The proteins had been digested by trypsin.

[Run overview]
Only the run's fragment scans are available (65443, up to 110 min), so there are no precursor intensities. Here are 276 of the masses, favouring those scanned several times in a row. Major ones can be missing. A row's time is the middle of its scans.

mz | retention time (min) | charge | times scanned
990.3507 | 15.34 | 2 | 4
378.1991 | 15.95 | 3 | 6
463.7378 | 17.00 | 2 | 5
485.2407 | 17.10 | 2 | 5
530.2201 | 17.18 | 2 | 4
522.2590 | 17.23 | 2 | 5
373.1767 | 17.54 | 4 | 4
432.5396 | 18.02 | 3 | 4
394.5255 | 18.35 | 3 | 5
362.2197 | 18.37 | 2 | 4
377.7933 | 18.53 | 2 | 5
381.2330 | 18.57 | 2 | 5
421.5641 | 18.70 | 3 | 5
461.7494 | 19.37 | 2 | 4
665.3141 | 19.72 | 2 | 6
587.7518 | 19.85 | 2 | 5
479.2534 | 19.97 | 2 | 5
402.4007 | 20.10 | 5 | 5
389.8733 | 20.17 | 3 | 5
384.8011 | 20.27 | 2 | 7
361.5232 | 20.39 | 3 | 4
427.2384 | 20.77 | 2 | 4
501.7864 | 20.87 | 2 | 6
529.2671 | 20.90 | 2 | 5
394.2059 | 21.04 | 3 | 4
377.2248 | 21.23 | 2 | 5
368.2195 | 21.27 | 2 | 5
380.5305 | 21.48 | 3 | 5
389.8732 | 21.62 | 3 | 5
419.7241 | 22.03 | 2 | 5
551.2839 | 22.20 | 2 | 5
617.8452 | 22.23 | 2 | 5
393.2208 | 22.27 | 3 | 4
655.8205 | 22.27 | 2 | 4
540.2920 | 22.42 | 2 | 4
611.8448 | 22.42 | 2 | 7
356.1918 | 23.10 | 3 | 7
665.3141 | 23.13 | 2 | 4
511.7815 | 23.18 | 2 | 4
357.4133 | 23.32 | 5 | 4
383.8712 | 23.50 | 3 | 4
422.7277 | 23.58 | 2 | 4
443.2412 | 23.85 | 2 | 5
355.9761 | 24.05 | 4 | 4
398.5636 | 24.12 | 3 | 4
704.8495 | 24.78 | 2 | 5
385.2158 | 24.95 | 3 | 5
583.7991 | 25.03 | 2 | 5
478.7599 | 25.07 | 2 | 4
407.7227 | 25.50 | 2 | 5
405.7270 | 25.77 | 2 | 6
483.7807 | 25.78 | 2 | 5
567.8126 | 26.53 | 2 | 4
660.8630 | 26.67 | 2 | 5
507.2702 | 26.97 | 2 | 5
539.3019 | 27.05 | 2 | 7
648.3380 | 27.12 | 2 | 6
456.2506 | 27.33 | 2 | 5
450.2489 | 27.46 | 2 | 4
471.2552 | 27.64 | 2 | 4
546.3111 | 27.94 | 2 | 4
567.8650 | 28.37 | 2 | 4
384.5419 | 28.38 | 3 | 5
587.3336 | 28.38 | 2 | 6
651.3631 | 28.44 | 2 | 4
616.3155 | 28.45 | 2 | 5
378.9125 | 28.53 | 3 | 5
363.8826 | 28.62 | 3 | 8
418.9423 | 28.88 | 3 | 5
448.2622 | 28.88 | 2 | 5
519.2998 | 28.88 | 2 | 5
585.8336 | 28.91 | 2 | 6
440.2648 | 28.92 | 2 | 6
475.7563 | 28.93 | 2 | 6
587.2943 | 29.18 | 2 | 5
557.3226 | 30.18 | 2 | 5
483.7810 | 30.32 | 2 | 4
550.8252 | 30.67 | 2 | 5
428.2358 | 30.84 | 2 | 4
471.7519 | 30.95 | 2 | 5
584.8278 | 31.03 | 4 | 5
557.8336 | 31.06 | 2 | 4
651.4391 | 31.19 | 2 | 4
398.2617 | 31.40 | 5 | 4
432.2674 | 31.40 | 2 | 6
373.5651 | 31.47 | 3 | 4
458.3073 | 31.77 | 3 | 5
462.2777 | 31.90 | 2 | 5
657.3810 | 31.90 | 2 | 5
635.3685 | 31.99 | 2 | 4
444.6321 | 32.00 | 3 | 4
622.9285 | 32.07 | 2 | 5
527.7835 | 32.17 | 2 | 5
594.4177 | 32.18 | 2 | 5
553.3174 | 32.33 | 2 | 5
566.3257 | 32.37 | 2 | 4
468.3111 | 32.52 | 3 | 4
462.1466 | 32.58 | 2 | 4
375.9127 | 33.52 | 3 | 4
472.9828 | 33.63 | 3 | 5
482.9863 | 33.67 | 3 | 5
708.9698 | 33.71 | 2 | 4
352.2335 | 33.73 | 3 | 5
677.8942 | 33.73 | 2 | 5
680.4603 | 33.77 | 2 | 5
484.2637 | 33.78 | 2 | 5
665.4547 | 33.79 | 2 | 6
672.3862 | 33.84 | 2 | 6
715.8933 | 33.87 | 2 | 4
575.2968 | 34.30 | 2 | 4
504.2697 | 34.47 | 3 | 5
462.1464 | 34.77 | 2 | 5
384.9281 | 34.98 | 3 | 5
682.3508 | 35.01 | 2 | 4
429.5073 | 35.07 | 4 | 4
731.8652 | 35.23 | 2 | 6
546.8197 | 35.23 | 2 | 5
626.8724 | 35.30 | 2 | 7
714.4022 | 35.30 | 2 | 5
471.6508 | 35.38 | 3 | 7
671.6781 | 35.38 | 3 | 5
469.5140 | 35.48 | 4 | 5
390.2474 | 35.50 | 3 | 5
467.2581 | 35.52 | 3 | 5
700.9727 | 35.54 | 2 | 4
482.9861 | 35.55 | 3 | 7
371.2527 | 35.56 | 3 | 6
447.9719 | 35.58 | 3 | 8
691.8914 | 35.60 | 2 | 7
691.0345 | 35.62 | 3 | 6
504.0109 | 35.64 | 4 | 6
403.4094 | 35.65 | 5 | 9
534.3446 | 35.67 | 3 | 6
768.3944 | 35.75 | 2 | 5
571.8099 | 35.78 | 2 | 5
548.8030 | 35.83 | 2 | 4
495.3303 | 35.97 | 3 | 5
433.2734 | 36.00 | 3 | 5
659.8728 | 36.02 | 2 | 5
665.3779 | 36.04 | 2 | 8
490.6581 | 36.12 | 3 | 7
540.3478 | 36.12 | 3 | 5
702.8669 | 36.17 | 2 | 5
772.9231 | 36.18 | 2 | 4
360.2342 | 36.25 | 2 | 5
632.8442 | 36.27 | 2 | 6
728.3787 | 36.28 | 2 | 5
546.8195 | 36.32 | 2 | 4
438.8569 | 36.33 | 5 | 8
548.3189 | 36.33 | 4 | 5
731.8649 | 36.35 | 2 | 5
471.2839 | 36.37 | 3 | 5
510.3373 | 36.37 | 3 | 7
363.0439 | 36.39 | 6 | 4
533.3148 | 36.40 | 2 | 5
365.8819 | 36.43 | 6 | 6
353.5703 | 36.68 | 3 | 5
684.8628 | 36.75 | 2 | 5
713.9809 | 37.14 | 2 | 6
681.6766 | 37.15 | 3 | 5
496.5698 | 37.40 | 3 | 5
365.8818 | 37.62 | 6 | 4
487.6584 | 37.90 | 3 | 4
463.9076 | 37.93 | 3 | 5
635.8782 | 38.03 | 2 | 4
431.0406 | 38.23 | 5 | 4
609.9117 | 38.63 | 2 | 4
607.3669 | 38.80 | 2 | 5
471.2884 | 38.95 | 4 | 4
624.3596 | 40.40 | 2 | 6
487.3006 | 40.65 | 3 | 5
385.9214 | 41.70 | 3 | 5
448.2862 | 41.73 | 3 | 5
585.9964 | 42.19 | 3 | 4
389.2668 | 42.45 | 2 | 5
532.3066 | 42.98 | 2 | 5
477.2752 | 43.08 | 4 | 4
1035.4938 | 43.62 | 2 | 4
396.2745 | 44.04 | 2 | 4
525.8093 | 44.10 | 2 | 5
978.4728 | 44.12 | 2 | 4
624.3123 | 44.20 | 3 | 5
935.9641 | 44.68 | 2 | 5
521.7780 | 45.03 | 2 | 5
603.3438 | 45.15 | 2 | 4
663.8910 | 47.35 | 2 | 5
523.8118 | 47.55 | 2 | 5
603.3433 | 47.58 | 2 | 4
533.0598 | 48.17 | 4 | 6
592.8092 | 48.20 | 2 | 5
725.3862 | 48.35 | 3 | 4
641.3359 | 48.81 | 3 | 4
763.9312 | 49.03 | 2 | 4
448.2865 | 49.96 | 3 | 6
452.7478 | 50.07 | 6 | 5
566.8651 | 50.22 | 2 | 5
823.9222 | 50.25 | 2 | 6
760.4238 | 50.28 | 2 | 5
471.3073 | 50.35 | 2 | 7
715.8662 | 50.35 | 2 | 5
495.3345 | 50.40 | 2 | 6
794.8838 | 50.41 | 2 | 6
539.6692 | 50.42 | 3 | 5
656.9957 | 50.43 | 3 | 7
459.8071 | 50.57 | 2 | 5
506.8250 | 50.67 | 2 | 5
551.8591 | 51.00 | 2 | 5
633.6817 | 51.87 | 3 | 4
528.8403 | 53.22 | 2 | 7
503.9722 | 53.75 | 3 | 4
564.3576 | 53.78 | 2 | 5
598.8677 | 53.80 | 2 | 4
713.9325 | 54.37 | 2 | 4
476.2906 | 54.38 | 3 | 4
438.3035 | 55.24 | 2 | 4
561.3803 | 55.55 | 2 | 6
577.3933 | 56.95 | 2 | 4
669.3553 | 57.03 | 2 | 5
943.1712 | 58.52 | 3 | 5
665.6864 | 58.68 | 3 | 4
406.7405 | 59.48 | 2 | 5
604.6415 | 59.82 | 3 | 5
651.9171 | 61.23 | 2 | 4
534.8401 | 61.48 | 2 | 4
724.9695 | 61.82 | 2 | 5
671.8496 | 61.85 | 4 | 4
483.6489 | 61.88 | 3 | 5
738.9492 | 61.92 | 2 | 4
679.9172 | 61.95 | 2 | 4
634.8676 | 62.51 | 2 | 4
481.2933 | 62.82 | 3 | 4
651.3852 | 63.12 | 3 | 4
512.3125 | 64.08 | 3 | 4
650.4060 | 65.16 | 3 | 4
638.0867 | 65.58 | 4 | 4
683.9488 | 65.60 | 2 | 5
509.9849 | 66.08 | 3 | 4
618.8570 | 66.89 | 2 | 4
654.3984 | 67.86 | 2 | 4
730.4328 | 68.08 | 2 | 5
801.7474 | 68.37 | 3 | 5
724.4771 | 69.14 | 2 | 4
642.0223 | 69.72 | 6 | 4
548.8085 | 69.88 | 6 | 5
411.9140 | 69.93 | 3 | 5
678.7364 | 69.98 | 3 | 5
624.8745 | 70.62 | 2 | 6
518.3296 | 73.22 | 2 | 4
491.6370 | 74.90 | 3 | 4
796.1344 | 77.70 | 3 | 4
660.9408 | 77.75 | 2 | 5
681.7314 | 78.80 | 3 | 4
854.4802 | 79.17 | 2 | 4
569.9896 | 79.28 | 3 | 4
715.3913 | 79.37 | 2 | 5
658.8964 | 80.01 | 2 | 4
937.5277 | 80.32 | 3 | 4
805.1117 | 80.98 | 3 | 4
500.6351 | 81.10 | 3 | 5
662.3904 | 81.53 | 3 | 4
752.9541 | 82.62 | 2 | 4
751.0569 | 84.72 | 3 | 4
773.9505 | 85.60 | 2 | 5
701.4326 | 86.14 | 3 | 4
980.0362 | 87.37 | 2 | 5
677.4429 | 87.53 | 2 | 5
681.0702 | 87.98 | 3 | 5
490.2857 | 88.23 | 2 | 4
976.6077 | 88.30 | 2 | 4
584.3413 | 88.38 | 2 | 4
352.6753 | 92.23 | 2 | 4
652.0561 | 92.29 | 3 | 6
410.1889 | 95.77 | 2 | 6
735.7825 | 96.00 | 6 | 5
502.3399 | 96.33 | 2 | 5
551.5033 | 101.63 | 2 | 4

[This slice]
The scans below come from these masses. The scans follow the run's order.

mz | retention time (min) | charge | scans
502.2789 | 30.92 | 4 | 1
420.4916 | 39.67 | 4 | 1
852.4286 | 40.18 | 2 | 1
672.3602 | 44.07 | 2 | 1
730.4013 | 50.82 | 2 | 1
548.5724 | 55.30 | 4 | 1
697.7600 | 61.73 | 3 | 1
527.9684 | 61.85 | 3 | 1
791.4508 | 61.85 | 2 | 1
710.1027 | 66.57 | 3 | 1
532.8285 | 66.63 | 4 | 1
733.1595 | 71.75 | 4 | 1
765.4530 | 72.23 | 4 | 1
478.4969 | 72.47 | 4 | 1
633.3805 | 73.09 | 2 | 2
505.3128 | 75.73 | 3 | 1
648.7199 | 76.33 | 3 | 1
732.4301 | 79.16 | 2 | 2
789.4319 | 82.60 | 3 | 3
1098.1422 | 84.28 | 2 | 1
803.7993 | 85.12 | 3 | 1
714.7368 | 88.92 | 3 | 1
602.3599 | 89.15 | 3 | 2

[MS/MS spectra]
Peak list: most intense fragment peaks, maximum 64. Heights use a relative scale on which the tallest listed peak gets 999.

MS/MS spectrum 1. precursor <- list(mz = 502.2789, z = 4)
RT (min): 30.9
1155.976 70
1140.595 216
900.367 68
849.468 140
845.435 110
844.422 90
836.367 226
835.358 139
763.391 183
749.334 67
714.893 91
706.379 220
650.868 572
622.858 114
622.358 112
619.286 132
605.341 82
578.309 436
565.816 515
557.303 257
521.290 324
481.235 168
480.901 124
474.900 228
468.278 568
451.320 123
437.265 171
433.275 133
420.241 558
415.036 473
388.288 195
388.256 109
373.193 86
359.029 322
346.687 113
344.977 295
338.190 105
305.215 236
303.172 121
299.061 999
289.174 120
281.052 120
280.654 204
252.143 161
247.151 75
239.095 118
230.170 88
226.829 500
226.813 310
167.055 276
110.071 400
Peak identities:
| m/z | ion |
|---|---|
| 437.265 | y4^2+ |
| 565.816 | y6^2+ +QE |
| 622.358 | y7^2+ +L |
| 650.868 | y8^2+ +G |
| 714.893 | y9^2+ +Q |
| 420.241 | b1 +[TMTpro]-D |
| 521.290 | b2 +T |
| 578.309 | b3 +G |
| 763.391 | b5 +QG |
| 557.303 | y6-17^2+ |
| 110.071 | immonium H |
| 305.215 | intact tag |
| 622.858 | y7^2+ iso1 |
Putative peptide: [TMTpro]-DTGQGLQEHEK[TMTpro]R
Posterior probability: 99%
Other possibilities: none

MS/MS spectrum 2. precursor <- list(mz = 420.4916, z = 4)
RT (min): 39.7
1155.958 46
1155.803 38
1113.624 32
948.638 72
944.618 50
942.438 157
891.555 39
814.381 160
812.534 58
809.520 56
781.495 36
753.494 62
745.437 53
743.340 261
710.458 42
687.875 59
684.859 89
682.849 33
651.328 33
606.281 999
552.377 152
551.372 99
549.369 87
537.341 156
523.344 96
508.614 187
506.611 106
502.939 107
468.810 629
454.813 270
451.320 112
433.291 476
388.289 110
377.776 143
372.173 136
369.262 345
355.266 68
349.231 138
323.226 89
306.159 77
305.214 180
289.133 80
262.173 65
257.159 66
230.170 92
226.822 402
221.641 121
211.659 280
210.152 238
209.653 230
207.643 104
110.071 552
Peak identities:
| m/z | ion |
|---|---|
| 306.159 | y2 +MR |
| 606.281 | y4 +WN |
| 743.340 | y5 +H |
| 372.173 | y5^2+ |
| 814.381 | y6 +A |
| 942.438 | y7 +Q |
| 369.262 | b1^2+ +[TMTpro]-K[TMTpro] |
| 433.291 | b2^2+ +Q |
| 468.810 | b3^2+ +A |
| 537.341 | b4^2+ +H |
| 289.133 | y2-17 |
| 110.071 | immonium H |
| 305.214 | intact tag |
Putative peptide: [TMTpro]-K[TMTpro]QAHWNMR
Posterior probability: 99%
Other possibilities: none

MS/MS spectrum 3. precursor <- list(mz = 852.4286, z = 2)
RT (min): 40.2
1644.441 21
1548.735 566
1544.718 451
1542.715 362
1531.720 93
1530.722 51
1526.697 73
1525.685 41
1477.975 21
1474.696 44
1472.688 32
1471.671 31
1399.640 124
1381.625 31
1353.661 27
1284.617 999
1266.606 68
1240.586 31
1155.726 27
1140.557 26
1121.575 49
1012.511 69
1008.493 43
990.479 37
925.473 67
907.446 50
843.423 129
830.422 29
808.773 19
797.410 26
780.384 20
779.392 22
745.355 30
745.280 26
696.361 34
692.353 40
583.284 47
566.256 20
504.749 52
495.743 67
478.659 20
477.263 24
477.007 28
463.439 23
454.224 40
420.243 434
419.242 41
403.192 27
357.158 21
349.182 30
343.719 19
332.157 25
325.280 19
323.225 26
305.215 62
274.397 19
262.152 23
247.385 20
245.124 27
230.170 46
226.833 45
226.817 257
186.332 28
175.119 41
Peak identities:
| m/z | ion |
|---|---|
| 175.119 | y1 +R |
| 262.152 | y2 +S |
| 349.182 | y3 +S |
| 583.284 | y5 +YA |
| 696.361 | y6 +L |
| 797.410 | y7 +T |
| 925.473 | y9 +GA |
| 1012.511 | y10 +S |
| 1140.557 | y11 +Q |
| 420.243 | b1 +[TMTpro]-N[Deamidated] |
| 477.263 | b2 +G |
| 692.353 | b4 +SQ |
| 779.392 | b5 +S |
| 907.446 | b7 +GA |
| 1008.493 | b8 +T |
| 1121.575 | b9 +L |
| 1284.617 | b10 +Y |
| 245.124 | y2-17 |
| 332.157 | y3-17 |
| 403.192 | y4-17 |
| 566.256 | y5-17 |
| 780.384 | y7-17 |
| 990.479 | b8-18 |
| 1266.606 | b10-18 |
| 843.423 | precursor-18^2+ |
| 305.215 | intact tag |
Putative peptide: [TMTpro]-N[Deamidated]GSQSGATLYASSR
Posterior probability: 99%
Other possibilities: none

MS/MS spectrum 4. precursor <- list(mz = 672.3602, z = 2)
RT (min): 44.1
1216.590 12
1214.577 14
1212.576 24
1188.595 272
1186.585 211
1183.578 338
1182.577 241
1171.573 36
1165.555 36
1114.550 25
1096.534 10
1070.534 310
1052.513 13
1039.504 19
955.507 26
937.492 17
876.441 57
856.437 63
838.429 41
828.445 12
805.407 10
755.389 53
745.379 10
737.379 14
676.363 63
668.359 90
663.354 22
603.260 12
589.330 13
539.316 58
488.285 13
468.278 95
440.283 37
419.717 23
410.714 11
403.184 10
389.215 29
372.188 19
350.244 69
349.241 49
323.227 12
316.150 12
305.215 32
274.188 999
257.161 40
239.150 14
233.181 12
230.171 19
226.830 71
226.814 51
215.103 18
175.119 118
Peak identities:
| m/z | ion |
|---|---|
| 175.119 | y1 +R |
| 274.188 | y2 +V |
| 389.215 | y3 +D |
| 488.285 | y4 +V |
| 589.330 | y5 +T |
| 676.363 | y6 +S |
| 805.407 | y7 +E |
| 876.441 | y8 +A |
| 468.278 | b1 +[TMTpro]-Y |
| 539.316 | b2 +A |
| 668.359 | b3 +E |
| 755.389 | b4 +S |
| 856.437 | b5 +T |
| 955.507 | b6 +V |
| 1070.534 | b7 +D |
| 257.161 | y2-17 |
| 372.188 | y3-17 |
| 737.379 | b4-18 |
| 838.429 | b5-18 |
| 937.492 | b6-18 |
| 1052.513 | b7-18 |
| 440.283 | a1 |
| 828.445 | a5 |
| 663.354 | precursor-18^2+ |
| 215.103 | int VD |
| 316.150 | int TVD |
| 403.184 | int STVD |
| 305.215 | intact tag |
Putative peptide: [TMTpro]-YAESTVDVR
Posterior probability: 99%
Other possibilities: none

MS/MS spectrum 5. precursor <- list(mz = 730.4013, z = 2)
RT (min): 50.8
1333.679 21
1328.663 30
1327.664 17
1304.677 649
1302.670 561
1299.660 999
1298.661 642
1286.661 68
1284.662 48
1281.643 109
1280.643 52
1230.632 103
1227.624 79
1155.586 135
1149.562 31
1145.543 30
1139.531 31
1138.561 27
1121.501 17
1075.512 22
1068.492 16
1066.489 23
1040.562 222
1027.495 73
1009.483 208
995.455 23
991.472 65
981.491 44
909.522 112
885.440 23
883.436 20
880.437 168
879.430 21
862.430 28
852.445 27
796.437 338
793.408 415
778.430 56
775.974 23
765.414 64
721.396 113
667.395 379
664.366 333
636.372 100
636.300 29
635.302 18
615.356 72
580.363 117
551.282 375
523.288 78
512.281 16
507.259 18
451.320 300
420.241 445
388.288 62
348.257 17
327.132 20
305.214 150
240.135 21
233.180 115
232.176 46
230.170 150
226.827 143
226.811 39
Peak identities:
| m/z | ion |
|---|---|
| 451.320 | y1 +K[TMTpro] |
| 580.363 | y2 +E |
| 667.395 | y3 +S |
| 796.437 | y4 +E |
| 909.522 | y5 +I |
| 1040.562 | y6 +M |
| 420.241 | b1 +[TMTpro]-D |
| 551.282 | b2 +M |
| 664.366 | b3 +I |
| 793.408 | b4 +E |
| 880.437 | b5 +S |
| 1009.483 | b6 +E |
| 778.430 | y4-18 |
| 862.430 | b5-18 |
| 991.472 | b6-18 |
| 523.288 | a2 |
| 636.372 | a3 |
| 765.414 | a4 |
| 852.445 | a5 |
| 981.491 | a6 |
| 721.396 | precursor-18^2+ |
| 305.214 | intact tag |
Putative peptide: [TMTpro]-DMIESEK[TMTpro]
Posterior probability: 99%
Other possibilities: none

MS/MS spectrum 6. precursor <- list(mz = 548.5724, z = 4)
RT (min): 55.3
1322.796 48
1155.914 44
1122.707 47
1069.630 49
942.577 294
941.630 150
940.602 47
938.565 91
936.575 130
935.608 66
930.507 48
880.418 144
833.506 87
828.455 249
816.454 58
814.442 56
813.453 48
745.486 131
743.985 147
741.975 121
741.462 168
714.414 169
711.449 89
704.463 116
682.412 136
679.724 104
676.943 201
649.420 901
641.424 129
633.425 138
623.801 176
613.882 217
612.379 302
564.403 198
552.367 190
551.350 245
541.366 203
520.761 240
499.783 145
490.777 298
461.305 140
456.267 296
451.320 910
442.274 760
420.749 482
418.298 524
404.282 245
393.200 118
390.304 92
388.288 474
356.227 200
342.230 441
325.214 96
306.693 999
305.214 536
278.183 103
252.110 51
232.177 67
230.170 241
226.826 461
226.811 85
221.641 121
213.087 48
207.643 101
Peak identities:
| m/z | ion |
|---|---|
| 451.320 | y1 +K[TMTpro] |
| 564.403 | y2 +L |
| 613.882 | y5^2+ +DK[TMTpro]D |
| 682.412 | y6^2+ +H |
| 404.282 | b1 +[TMTpro]-V |
| 551.350 | b2 +F |
| 714.414 | b3 +Y |
| 828.455 | b4 +N |
| 814.442 | b8^2+ |
| 305.214 | intact tag |
Putative peptide: [TMTpro]-VFYNHDK[TMTpro]DLK[TMTpro]
Posterior probability: 95%
Other possibilities: none

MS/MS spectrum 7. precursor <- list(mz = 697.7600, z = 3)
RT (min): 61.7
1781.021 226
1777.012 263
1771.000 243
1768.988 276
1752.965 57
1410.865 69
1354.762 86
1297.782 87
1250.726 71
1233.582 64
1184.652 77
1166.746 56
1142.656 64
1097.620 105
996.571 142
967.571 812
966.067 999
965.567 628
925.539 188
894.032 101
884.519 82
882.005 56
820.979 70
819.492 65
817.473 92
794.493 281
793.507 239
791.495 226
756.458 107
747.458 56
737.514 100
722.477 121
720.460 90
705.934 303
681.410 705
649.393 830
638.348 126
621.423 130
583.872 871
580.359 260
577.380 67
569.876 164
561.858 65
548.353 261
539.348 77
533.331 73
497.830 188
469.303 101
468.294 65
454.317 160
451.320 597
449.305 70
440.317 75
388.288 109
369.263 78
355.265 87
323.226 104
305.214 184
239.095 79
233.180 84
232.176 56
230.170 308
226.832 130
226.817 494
Peak identities:
| m/z | ion |
|---|---|
| 451.320 | y1 +K[TMTpro] |
| 580.359 | y2 +E |
| 681.410 | y3 +T |
| 794.493 | y4 +I |
| 925.539 | y5 +M |
| 996.571 | y6 +A |
| 1097.620 | y7 +T |
| 1184.652 | y8 +S |
| 1354.762 | y10 +GL |
| 737.514 | b1 +[TMTpro]-K[TMTpro] |
| 369.263 | b1^2+ |
| 454.317 | b3^2+ +GL |
| 497.830 | b4^2+ +S |
| 548.353 | b5^2+ +T |
| 1166.746 | b6 +A |
| 583.872 | b6^2+ |
| 1297.782 | b7 +M |
| 649.393 | b7^2+ |
| 1410.865 | b8 +I |
| 705.934 | b8^2+ |
| 756.458 | b9^2+ +T |
| 820.979 | b10^2+ +E |
| 539.348 | b5-18^2+ |
| 747.458 | b9-18^2+ |
| 305.214 | intact tag |
Putative peptide: [TMTpro]-K[TMTpro]GLSTAMITEK[TMTpro]
Posterior probability: 99%
Other possibilities: none

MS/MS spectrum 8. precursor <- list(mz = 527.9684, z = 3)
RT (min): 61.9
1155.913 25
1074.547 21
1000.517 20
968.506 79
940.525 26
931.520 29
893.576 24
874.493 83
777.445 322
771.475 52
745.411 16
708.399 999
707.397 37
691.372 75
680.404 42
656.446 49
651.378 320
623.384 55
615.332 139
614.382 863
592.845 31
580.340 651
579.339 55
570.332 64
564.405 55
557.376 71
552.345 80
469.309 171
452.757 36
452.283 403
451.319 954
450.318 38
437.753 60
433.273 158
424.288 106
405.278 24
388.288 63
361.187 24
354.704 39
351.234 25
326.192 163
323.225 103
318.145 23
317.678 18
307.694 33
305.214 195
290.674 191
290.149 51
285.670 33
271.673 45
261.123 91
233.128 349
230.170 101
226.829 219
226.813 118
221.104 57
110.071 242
Peak identities:
| m/z | ion |
|---|---|
| 451.319 | y1 +K[TMTpro] |
| 614.382 | y2 +Y |
| 307.694 | y2^2+ |
| 777.445 | y3 +Y |
| 874.493 | y4 +P |
| 437.753 | y4^2+ |
| 931.520 | y5 +G |
| 452.283 | b1 +[TMTpro]-F |
| 580.340 | b2 +Q |
| 651.378 | b3 +A |
| 708.399 | b4 +G |
| 968.506 | b6 +PY |
| 691.372 | b4-17 |
| 424.288 | a1 |
| 552.345 | a2 |
| 623.384 | a3 |
| 680.404 | a4 |
| 940.525 | a6 |
| 233.128 | int PY-28 |
| 261.123 | int PY |
| 318.145 | int GPY |
| 305.214 | intact tag |
Putative peptide: [TMTpro]-FQAGPYYK[TMTpro]
Posterior probability: 99%
Other possibilities: none

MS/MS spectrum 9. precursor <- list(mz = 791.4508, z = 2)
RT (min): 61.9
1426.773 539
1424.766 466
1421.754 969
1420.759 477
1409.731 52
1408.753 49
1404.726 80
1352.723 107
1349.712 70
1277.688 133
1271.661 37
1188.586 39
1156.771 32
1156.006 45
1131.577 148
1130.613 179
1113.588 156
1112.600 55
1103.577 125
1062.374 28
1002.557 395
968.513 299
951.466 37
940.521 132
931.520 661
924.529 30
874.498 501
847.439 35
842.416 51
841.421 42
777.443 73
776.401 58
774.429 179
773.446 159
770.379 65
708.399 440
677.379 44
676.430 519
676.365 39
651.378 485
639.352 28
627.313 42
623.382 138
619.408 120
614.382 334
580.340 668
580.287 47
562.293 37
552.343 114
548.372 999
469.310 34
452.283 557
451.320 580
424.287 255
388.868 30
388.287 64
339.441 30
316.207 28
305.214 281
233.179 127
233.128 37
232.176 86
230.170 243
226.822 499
The same neutral mass as scan 8, in a different charge state and at about the same time. Shared peaks include scan 8's b3, b4, b6, y1, y2, y3, y4 and y5.
Peak identities:
| m/z | ion |
|---|---|
| 451.320 | y1 +K[TMTpro] |
| 614.382 | y2 +Y |
| 777.443 | y3 +Y |
| 874.498 | y4 +P |
| 931.520 | y5 +G |
| 1002.557 | y6 +A |
| 1130.613 | y7 +Q |
| 452.283 | b1 +[TMTpro]-F |
| 580.340 | b2 +Q |
| 651.378 | b3 +A |
| 708.399 | b4 +G |
| 968.513 | b6 +PY |
| 1131.577 | b7 +Y |
| 424.287 | a1 |
| 552.343 | a2 |
| 623.382 | a3 |
| 940.521 | a6 |
| 1103.577 | a7 |
| 305.214 | intact tag |
Putative peptide: [TMTpro]-FQAGPYYK[TMTpro]
Posterior probability: 99%
Other possibilities: none

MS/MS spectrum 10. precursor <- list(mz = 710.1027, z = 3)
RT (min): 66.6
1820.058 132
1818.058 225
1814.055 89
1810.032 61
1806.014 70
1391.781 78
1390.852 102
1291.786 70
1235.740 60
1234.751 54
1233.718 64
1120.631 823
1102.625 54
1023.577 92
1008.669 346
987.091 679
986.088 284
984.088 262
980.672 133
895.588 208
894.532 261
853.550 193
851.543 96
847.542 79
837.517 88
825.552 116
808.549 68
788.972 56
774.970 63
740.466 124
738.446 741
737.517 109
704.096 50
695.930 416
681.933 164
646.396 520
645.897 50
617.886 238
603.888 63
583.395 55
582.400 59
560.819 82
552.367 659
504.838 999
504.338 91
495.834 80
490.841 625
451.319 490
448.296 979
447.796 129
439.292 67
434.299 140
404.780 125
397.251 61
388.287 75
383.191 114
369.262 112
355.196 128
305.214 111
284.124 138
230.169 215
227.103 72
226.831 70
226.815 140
Peak identities:
| m/z | ion |
|---|---|
| 451.319 | y1 +K[TMTpro] |
| 552.367 | y2 +T |
| 738.446 | y3 +W |
| 837.517 | y4 +V |
| 894.532 | y5 +G |
| 1023.577 | y6 +E |
| 1120.631 | y7 +P |
| 560.819 | y7^2+ |
| 1233.718 | y8 +I |
| 1391.781 | y10 +AS |
| 737.517 | b1 +[TMTpro]-K[TMTpro] |
| 369.262 | b1^2+ |
| 808.549 | b2 +A |
| 404.780 | b2^2+ |
| 895.588 | b3 +S |
| 448.296 | b3^2+ |
| 1008.669 | b4 +I |
| 504.838 | b4^2+ |
| 617.886 | b6^2+ +PE |
| 1291.786 | b7 +G |
| 646.396 | b7^2+ |
| 1390.852 | b8 +V |
| 695.930 | b8^2+ |
| 788.972 | b9^2+ +W |
| 1102.625 | y7-18 |
| 439.292 | b3-18^2+ |
| 495.834 | b4-18^2+ |
| 980.672 | a4 |
| 704.096 | precursor-18^3+ |
| 227.103 | int PE |
| 284.124 | int PEG |
| 383.191 | int PEGV |
| 305.214 | intact tag |
Putative peptide: [TMTpro]-K[TMTpro]ASIPEGVWTK[TMTpro]
Posterior probability: 99%
Other possibilities: none

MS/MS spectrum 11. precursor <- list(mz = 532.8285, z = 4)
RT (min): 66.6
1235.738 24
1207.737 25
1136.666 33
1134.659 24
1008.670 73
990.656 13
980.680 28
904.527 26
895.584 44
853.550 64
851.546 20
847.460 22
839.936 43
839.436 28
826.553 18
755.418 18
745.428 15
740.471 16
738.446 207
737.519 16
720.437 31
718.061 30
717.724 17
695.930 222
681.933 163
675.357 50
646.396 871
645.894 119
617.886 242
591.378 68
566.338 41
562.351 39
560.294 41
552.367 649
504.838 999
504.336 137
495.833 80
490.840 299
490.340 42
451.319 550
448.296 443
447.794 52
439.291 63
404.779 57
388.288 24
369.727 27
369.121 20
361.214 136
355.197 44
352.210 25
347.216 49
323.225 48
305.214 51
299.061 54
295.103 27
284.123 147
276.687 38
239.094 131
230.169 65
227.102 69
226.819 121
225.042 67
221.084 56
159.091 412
Same neutral mass as scan 10, at another charge and at about the same time. The peaks in common include scan 10's b4, b4^2+, b6^2+, b7^2+, b8^2+, y1, y2 and y3.
Peak identities:
| m/z | ion |
|---|---|
| 451.319 | y1 +K[TMTpro] |
| 552.367 | y2 +T |
| 276.687 | y2^2+ |
| 738.446 | y3 +W |
| 369.727 | y3^2+ |
| 737.519 | b1 +[TMTpro]-K[TMTpro] |
| 404.779 | b2^2+ +A |
| 895.584 | b3 +S |
| 448.296 | b3^2+ |
| 1008.670 | b4 +I |
| 504.838 | b4^2+ |
| 617.886 | b6^2+ +PE |
| 646.396 | b7^2+ +G |
| 695.930 | b8^2+ +V |
| 720.437 | y3-18 |
| 361.214 | y3-17^2+ |
| 439.291 | b3-18^2+ |
| 990.656 | b4-18 |
| 495.833 | b4-18^2+ |
| 980.680 | a4 |
| 227.102 | int PE |
| 284.123 | int PEG |
| 159.091 | immonium W |
| 305.214 | intact tag |
Putative peptide: [TMTpro]-K[TMTpro]ASIPEGVWTK[TMTpro]
Posterior probability: 99%
Other possibilities: none

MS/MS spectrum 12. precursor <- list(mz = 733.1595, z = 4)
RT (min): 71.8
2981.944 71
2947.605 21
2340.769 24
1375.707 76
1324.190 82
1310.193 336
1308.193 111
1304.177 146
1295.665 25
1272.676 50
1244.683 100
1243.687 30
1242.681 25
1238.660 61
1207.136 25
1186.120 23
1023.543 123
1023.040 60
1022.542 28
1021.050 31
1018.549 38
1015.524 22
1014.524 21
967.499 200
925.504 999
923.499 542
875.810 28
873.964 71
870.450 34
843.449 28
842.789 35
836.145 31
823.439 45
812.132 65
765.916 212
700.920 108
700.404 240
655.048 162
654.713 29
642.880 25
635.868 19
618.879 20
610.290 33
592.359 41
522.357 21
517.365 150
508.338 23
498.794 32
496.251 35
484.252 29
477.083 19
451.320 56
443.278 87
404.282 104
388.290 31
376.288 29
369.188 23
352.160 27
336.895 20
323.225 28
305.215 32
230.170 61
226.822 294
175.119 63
Peak identities:
| m/z | ion |
|---|---|
| 175.119 | y1 +R |
| 496.251 | y4 +AYS |
| 610.290 | y5 +N |
| 870.450 | y7 +FL |
| 967.499 | y8 +P |
| 484.252 | y8^2+ |
| 700.404 | y9^2+ +K[TMTpro] |
| 823.439 | y11^2+ +MD |
| 873.964 | y12^2+ +T |
| 923.499 | y13^2+ +V |
| 1023.040 | y15^2+ +QA |
| 1207.136 | y18^2+ +PDR |
| 842.789 | y19^3+ +L |
| 404.282 | b1 +[TMTpro]-V |
| 517.365 | b2 +L |
| 443.278 | b5^2+ +PDR |
| 592.359 | b8^2+ +QAV |
| 642.880 | b9^2+ +T |
| 765.916 | b11^2+ +MD |
| 655.048 | b12^3+ +K[TMTpro] |
| 812.132 | b16^3+ |
| 1014.524 | y15-17^2+ |
| 498.794 | b6-17^2+ |
| 376.288 | a1 |
| 369.188 | int PDR |
| 305.215 | intact tag |
| 1023.543 | y15^2+ iso1 |
Putative peptide: [TMTpro]-VLPDRQAVTMDK[TMTpro]PFLNAYSR
Posterior probability: 99%
Other possibilities: none

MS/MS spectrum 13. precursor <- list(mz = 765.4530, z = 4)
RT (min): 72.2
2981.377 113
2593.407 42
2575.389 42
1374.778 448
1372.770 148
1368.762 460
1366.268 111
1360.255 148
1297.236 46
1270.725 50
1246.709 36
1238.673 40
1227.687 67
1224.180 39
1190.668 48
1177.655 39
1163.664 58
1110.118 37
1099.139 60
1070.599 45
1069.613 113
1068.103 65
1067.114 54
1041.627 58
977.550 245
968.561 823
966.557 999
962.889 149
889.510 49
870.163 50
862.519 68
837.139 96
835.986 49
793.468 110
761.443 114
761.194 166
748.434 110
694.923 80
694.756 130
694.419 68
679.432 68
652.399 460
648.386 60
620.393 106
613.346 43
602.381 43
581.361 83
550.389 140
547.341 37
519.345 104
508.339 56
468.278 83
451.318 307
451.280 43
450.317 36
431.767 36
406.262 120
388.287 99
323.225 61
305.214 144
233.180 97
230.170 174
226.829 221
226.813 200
Peak identities:
| m/z | ion |
|---|---|
| 451.318 | y1 +K[TMTpro] |
| 550.389 | y2 +V |
| 679.432 | y3 +E |
| 793.468 | y4 +N |
| 694.923 | y6^2+ +K[TMTpro]Y |
| 1041.627 | y9^2+ +FNK[TMTpro] |
| 694.756 | y9^3+ |
| 1099.139 | y10^2+ +D |
| 1163.664 | y11^2+ +E |
| 1270.725 | y13^2+ +TL |
| 406.262 | b1 +[TMTpro]-T |
| 519.345 | b2 +I |
| 620.393 | b3 +T |
| 862.519 | b5 +LE |
| 977.550 | b6 +D |
| 1238.673 | b8 +FN |
| 835.986 | b9^2+ +K[TMTpro] |
| 837.139 | b13^3+ |
| 870.163 | b14^3+ +V |
| 602.381 | b3-18 |
| 1246.709 | b13-17^2+ |
| 761.194 | precursor-17^4+ |
| 694.419 | int FNK[TMTpro] |
| 305.214 | intact tag |
| 761.443 | precursor-17^4+ iso1 |
Putative peptide: [TMTpro]-TITLEDFNK[TMTpro]K[TMTpro]YNEVK[TMTpro]
Posterior probability: 99%
Other possibilities: none

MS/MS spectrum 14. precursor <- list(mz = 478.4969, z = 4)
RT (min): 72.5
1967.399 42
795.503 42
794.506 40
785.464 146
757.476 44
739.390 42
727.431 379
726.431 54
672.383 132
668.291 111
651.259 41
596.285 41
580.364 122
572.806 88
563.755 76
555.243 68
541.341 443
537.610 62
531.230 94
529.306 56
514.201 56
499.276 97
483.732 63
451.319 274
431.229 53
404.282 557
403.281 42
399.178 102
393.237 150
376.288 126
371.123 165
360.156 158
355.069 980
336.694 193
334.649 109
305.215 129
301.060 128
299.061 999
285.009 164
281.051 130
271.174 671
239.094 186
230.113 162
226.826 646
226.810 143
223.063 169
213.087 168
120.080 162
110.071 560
Peak identities:
| m/z | ion |
|---|---|
| 531.230 | y4 |
| 668.291 | y5 +H |
| 334.649 | y5^2+ |
| 563.755 | y9^2+ |
| 404.282 | b1 +[TMTpro]-V |
| 541.341 | b2 +H |
| 271.174 | b2^2+ |
| 672.383 | b3 +M |
| 336.694 | b3^2+ |
| 785.464 | b4 +L |
| 393.237 | b4^2+ |
| 499.276 | b6^2+ +PD |
| 572.806 | b7^2+ +F |
| 514.201 | y4-17 |
| 651.259 | y5-17 |
| 555.243 | y9-17^2+ |
| 376.288 | a1 |
| 757.476 | a4 |
| 213.087 | int PD |
| 360.156 | int PDF |
| 399.178 | int HFN |
| 596.285 | int PDFVH |
| 110.071 | immonium H |
| 120.080 | immonium F |
| 305.215 | intact tag |
Putative peptide: [TMTpro]-VHMLPDFVHFNHN
Posterior probability: 99%
Other possibilities: none

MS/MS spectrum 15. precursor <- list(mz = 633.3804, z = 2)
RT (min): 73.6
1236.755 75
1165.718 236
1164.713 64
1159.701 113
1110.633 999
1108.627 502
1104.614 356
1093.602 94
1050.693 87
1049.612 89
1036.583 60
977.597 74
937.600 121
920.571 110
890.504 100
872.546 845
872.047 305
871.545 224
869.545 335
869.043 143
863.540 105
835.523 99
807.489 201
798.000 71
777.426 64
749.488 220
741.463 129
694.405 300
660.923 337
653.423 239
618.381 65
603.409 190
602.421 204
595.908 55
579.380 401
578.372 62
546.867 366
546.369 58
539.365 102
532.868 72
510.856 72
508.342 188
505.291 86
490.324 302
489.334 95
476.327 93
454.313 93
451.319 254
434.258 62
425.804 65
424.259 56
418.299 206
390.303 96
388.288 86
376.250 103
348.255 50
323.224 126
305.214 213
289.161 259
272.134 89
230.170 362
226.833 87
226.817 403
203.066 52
Peak identities:
| m/z | ion |
|---|---|
| 289.161 | y2 +NR |
| 777.426 | y6 |
| 890.504 | y7 +L |
| 376.250 | b1 +[TMTpro]-A |
| 489.334 | b2 +L |
| 602.421 | b3 +L |
| 749.488 | b4 +F |
| 977.597 | b6 +VE |
| 272.134 | y2-17 |
| 348.255 | a1 |
| 305.214 | intact tag |
Putative peptide: [TMTpro]-ALLFVENR
Posterior probability: 90%
Other possibilities: none
Likely also present: [TMTpro]-LK[TMTpro]ELIDAGK[TMTpro] (3+, m/z 633.74): y1 451.319, y2 508.342, y3 579.380, y4 694.405, y5 807.489, y6 920.571, y7 1049.612

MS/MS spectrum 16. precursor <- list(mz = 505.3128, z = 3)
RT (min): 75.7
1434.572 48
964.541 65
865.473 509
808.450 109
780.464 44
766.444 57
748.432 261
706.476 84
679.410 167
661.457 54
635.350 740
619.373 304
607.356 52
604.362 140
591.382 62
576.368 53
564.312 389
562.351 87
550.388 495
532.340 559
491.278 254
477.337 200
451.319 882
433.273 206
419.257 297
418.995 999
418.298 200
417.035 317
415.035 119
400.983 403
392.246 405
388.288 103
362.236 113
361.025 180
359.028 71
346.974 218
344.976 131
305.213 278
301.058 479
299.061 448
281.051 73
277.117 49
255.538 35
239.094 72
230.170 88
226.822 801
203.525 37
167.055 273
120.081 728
Peak identities:
| m/z | ion |
|---|---|
| 451.319 | y1 +K[TMTpro] |
| 550.388 | y2 +V |
| 706.476 | y4 +GV |
| 419.257 | b1 +[TMTpro]-N |
| 532.340 | b2 +I |
| 679.410 | b3 +F |
| 808.450 | b4 +E |
| 865.473 | b5 +G |
| 964.541 | b6 +V |
| 120.081 | immonium F |
| 305.213 | intact tag |
Putative peptide: [TMTpro]-NIFEGVVK[TMTpro]
Posterior probability: 99%
Other possibilities: none

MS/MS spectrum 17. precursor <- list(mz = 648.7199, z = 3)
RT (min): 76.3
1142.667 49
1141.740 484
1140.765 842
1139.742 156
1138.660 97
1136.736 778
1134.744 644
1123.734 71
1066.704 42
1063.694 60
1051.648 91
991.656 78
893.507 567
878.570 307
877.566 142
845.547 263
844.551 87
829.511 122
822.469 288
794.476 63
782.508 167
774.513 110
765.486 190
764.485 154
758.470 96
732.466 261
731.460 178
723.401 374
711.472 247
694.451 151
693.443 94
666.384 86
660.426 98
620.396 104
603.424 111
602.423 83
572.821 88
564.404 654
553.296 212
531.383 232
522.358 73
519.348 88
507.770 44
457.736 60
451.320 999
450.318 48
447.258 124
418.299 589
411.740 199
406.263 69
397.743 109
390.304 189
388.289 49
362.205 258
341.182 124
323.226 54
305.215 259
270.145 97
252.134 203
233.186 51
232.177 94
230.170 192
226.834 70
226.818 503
Peak identities:
| m/z | ion |
|---|---|
| 451.320 | y1 +K[TMTpro] |
| 564.404 | y2 +I |
| 711.472 | y3 +F |
| 782.508 | y4 +A |
| 1051.648 | y7 +PTA |
| 406.263 | b1 +[TMTpro]-T |
| 553.296 | b2 +M[Oxidation] |
| 666.384 | b3 +I |
| 723.401 | b4 +G |
| 822.469 | b5 +V |
| 893.507 | b6 +A |
| 694.451 | y3-17 |
| 765.486 | y4-17 |
| 758.470 | b5-64 |
| 829.511 | b6-64 |
| 794.476 | a5 |
| 252.134 | int APT-18 |
| 270.145 | int APT |
| 341.182 | int APTA |
| 305.215 | intact tag |
Putative peptide: [TMTpro]-TM[Oxidation]IGVAPTAAFIK[TMTpro]
Posterior probability: 99%
Other possibilities: none

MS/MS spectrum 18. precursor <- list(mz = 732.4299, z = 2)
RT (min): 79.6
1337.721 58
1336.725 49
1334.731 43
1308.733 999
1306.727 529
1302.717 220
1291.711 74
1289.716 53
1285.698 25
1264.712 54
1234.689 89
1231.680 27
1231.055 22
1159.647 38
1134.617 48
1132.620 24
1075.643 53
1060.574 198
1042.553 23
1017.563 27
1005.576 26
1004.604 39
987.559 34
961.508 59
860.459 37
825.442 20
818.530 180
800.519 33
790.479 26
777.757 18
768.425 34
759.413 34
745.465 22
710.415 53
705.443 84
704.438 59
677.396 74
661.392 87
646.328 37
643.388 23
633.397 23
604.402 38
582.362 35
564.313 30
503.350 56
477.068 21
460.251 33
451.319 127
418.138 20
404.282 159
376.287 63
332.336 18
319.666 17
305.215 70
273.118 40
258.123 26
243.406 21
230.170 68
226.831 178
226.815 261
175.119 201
Peak identities:
| m/z | ion |
|---|---|
| 175.119 | y1 +R |
| 460.251 | y4 +AVD |
| 646.328 | y5 +W |
| 759.413 | y6 +L |
| 860.459 | y7 +T |
| 961.508 | y8 +T |
| 1060.574 | y9 +V |
| 404.282 | b1 +[TMTpro]-V |
| 503.350 | b2 +V |
| 604.402 | b3 +T |
| 705.443 | b4 +T |
| 818.530 | b5 +L |
| 1004.604 | b6 +W |
| 1075.643 | b7 +A |
| 273.118 | y2-17 |
| 800.519 | b5-18 |
| 376.287 | a1 |
| 305.215 | intact tag |
Putative peptide: [TMTpro]-VVTTLWAVDR
Posterior probability: 99%
Other possibilities: none

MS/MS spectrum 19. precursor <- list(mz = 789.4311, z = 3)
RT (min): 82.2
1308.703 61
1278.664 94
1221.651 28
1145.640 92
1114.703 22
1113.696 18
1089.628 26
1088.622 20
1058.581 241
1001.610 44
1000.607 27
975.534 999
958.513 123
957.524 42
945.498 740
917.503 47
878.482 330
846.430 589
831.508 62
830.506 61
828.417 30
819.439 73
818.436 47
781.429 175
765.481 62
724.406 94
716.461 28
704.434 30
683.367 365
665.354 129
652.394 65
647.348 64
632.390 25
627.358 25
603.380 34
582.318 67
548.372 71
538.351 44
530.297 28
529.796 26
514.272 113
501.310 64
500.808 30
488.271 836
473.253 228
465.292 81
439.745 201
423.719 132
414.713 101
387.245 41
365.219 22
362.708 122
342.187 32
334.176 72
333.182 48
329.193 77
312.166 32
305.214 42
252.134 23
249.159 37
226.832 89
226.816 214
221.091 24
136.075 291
Peak identities:
| m/z | ion |
|---|---|
| 329.193 | y3 +PGR |
| 514.272 | y5 +AN |
| 627.358 | y6 +I |
| 724.406 | y7 +P |
| 362.708 | y7^2+ |
| 781.429 | y8 +G |
| 878.482 | y9 +P |
| 439.745 | y9^2+ |
| 975.534 | y10 +P |
| 488.271 | y10^2+ |
| 1088.622 | y11 +L |
| 1145.640 | y12 +G |
| 1308.703 | y13 +Y |
| 582.318 | b2 +[TMTpro]-YN |
| 683.367 | b3 +T |
| 846.430 | b4 +Y |
| 945.498 | b5 +V |
| 1058.581 | b6 +I |
| 1221.651 | b7 +Y |
| 1278.664 | b8 +G |
| 312.166 | y3-17 |
| 958.513 | y10-17 |
| 665.354 | b3-18 |
| 828.417 | b4-18 |
| 818.436 | a4 |
| 917.503 | a5 |
| 221.091 | int YG |
| 252.134 | int PPG |
| 334.176 | int IYG |
| 365.219 | int GLPP |
| 136.075 | immonium Y |
| 305.214 | intact tag |
| 1089.628 | y11 iso1 |
Putative peptide: [TMTpro]-YNTYVIYGLPPGPIANPGR
Posterior probability: 99%
Other possibilities: none

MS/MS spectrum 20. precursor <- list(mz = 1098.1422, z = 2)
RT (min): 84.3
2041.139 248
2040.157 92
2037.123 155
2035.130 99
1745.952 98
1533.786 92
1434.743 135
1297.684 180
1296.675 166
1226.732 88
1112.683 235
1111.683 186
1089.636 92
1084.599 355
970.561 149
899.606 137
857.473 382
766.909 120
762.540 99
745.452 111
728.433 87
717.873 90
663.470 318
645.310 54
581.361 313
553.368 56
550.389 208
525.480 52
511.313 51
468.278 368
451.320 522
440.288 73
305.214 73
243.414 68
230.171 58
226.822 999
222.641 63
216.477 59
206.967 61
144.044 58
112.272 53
Peak identities:
| m/z | ion |
|---|---|
| 451.320 | y1 +K[TMTpro] |
| 550.389 | y2 +V |
| 663.470 | y3 +L |
| 762.540 | y4 +V |
| 899.606 | y5 +H |
| 1111.683 | y7 +PD |
| 468.278 | b1 +[TMTpro]-Y |
| 581.361 | b2 +I |
| 728.433 | b3 +F |
| 857.473 | b4 +E |
| 970.561 | b5 +L |
| 1084.599 | b6 +N |
| 1296.675 | b8 +PD |
| 766.909 | b10^2+ +HV |
| 440.288 | a1 |
| 553.368 | a2 |
| 1089.636 | precursor-17^2+ |
| 305.214 | intact tag |
| 1112.683 | y7 iso1 |
| 1297.684 | b8 iso1 |
Putative peptide: [TMTpro]-YIFELNPDHVLVK[TMTpro]
Posterior probability: 99%
Other possibilities: none

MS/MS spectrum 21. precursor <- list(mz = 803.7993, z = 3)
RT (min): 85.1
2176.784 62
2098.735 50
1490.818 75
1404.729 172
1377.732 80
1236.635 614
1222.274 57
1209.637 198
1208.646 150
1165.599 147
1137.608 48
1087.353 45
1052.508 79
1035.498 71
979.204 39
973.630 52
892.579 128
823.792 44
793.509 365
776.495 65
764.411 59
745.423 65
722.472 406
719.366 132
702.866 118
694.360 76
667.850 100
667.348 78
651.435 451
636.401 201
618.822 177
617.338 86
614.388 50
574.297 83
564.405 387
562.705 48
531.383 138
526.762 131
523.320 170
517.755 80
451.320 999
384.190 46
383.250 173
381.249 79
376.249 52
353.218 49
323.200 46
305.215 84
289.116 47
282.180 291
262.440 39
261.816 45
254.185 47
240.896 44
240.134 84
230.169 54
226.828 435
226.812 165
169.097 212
Peak identities:
| m/z | ion |
|---|---|
| 451.320 | y1 +K[TMTpro] |
| 564.405 | y2 +I |
| 651.435 | y3 +S |
| 722.472 | y4 +A |
| 793.509 | y5 +A |
| 892.579 | y6 +V |
| 617.338 | b5 |
| 764.411 | b6 +F |
| 1052.508 | b9 +SNS |
| 526.762 | b9^2+ |
| 1165.599 | b10 +L |
| 1236.635 | b11 +A |
| 618.822 | b11^2+ |
| 667.348 | b12^2+ +P |
| 1404.729 | b13 +A |
| 702.866 | b13^2+ |
| 614.388 | y10-17^2+ |
| 1035.498 | b9-17 |
| 517.755 | b9-18^2+ |
| 574.297 | b10-18^2+ |
| 694.360 | b13-17^2+ |
| 1137.608 | a10 |
| 1208.646 | a11 |
| 169.097 | int AP |
| 240.134 | int APA |
| 282.180 | int LAP |
| 289.116 | int SNS |
| 353.218 | int LAPA |
| 381.249 | int PAIV |
| 523.320 | int PAIVAA |
| 305.215 | intact tag |
| 667.850 | b12^2+ iso1 |
Putative peptide: SRPYLFSNSLAPAIVAASIK[TMTpro]
Posterior probability: 50%
Other possibilities: SRPYLFSNSLAPAIVAASLK[TMTpro] - 50%

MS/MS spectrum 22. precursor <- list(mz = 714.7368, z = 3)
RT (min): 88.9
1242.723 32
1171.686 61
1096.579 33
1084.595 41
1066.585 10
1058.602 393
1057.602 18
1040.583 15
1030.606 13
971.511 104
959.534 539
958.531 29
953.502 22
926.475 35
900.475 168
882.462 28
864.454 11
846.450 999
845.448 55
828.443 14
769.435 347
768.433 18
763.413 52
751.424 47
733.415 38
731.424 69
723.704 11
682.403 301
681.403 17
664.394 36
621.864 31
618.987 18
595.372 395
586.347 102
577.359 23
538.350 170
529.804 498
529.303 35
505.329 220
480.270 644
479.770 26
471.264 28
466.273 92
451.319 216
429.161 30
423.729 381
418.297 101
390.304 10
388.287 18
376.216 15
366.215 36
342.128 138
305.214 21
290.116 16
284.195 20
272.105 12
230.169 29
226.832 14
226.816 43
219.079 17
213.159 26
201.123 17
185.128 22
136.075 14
Peak identities:
| m/z | ion |
|---|---|
| 451.319 | y1 +K[TMTpro] |
| 538.350 | y2 +S |
| 595.372 | y3 +G |
| 682.403 | y4 +S |
| 769.435 | y5 +S |
| 900.475 | y6 +M |
| 971.511 | y7 +A |
| 1084.595 | y8 +I |
| 418.297 | b1 +[TMTpro]-I |
| 505.329 | b2 +S |
| 731.424 | b4 +PE |
| 846.450 | b5 +D |
| 959.534 | b6 +I |
| 1058.602 | b7 +V |
| 1171.686 | b8 +I |
| 1242.723 | b9 +A |
| 577.359 | y3-18 |
| 664.394 | y4-18 |
| 751.424 | y5-18 |
| 376.216 | y5-18^2+ |
| 882.462 | y6-18 |
| 953.502 | y7-18 |
| 1066.585 | y8-18 |
| 828.443 | b5-18 |
| 1040.583 | b7-18 |
| 390.304 | a1 |
| 1030.606 | a7 |
| 185.128 | int IA |
| 213.159 | int IV |
| 219.079 | int MS |
| 272.105 | int AMS-18 |
| 284.195 | int VIA |
| 290.116 | int AMS |
| 342.128 | int PED |
| 429.161 | int SPED |
| 305.214 | intact tag |
Putative peptide: [TMTpro]-ISPEDIVIAMSSGSK[TMTpro]
Posterior probability: 99%
Other possibilities: none

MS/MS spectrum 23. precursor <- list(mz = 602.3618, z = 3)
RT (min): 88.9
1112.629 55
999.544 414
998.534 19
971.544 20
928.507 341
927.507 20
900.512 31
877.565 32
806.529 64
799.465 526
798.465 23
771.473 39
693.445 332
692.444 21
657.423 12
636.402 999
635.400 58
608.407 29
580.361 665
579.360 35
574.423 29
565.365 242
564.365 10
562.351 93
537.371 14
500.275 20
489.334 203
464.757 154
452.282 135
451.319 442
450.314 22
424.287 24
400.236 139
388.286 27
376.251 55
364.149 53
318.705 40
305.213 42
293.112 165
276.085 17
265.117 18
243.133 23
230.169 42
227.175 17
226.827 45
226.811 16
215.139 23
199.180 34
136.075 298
Peak identities:
| m/z | ion |
|---|---|
| 451.319 | y1 +K[TMTpro] |
| 580.361 | y2 +E |
| 693.445 | y3 +L |
| 806.529 | y4 +L |
| 877.565 | y5 +A |
| 452.282 | b1 +[TMTpro]-F |
| 565.365 | b2 +L |
| 636.402 | b3 +A |
| 799.465 | b4 +Y |
| 928.507 | b5 +E |
| 999.544 | b6 +A |
| 1112.629 | b7 +L |
| 562.351 | y2-18 |
| 424.287 | a1 |
| 537.371 | a2 |
| 608.407 | a3 |
| 771.473 | a4 |
| 900.512 | a5 |
| 971.544 | a6 |
| 199.180 | int LL-28 |
| 215.139 | int LE-28 |
| 227.175 | int LL |
| 243.133 | int LE |
| 265.117 | int YE-28 |
| 293.112 | int YE |
| 364.149 | int AYE |
| 136.075 | immonium Y |
| 305.213 | intact tag |
Putative peptide: [TMTpro]-FLAYEALLEK[TMTpro]
Posterior probability: 99%
Other possibilities: none

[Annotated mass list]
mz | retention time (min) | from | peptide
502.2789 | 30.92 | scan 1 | [TMTpro]-DTGQGLQEHEK[TMTpro]R
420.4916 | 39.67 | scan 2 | [TMTpro]-K[TMTpro]QAHWNMR
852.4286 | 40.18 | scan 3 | [TMTpro]-N[Deamidated]GSQSGATLYASSR
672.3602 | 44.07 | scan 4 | [TMTpro]-YAESTVDVR
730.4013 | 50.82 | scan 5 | [TMTpro]-DMIESEK[TMTpro]
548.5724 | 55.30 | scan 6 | [TMTpro]-VFYNHDK[TMTpro]DLK[TMTpro]
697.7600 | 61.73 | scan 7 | [TMTpro]-K[TMTpro]GLSTAMITEK[TMTpro]
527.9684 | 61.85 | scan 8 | [TMTpro]-FQAGPYYK[TMTpro]
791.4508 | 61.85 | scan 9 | [TMTpro]-FQAGPYYK[TMTpro]
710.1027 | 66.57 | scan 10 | [TMTpro]-K[TMTpro]ASIPEGVWTK[TMTpro]
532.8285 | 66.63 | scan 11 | [TMTpro]-K[TMTpro]ASIPEGVWTK[TMTpro]
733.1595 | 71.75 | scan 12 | [TMTpro]-VLPDRQAVTMDK[TMTpro]PFLNAYSR
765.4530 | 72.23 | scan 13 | [TMTpro]-TITLEDFNK[TMTpro]K[TMTpro]YNEVK[TMTpro]
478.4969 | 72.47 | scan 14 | [TMTpro]-VHMLPDFVHFNHN
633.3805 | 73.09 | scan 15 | [TMTpro]-ALLFVENR
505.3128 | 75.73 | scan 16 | [TMTpro]-NIFEGVVK[TMTpro]
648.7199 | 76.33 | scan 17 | [TMTpro]-TM[Oxidation]IGVAPTAAFIK[TMTpro]
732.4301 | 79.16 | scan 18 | [TMTpro]-VVTTLWAVDR
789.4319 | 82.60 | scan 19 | [TMTpro]-YNTYVIYGLPPGPIANPGR
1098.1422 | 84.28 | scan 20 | [TMTpro]-YIFELNPDHVLVK[TMTpro]
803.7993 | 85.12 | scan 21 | SRPYLFSNSLAPAIVAASIK[TMTpro] (I or L uncertain)
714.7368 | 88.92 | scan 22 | [TMTpro]-ISPEDIVIAMSSGSK[TMTpro]
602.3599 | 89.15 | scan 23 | [TMTpro]-FLAYEALLEK[TMTpro]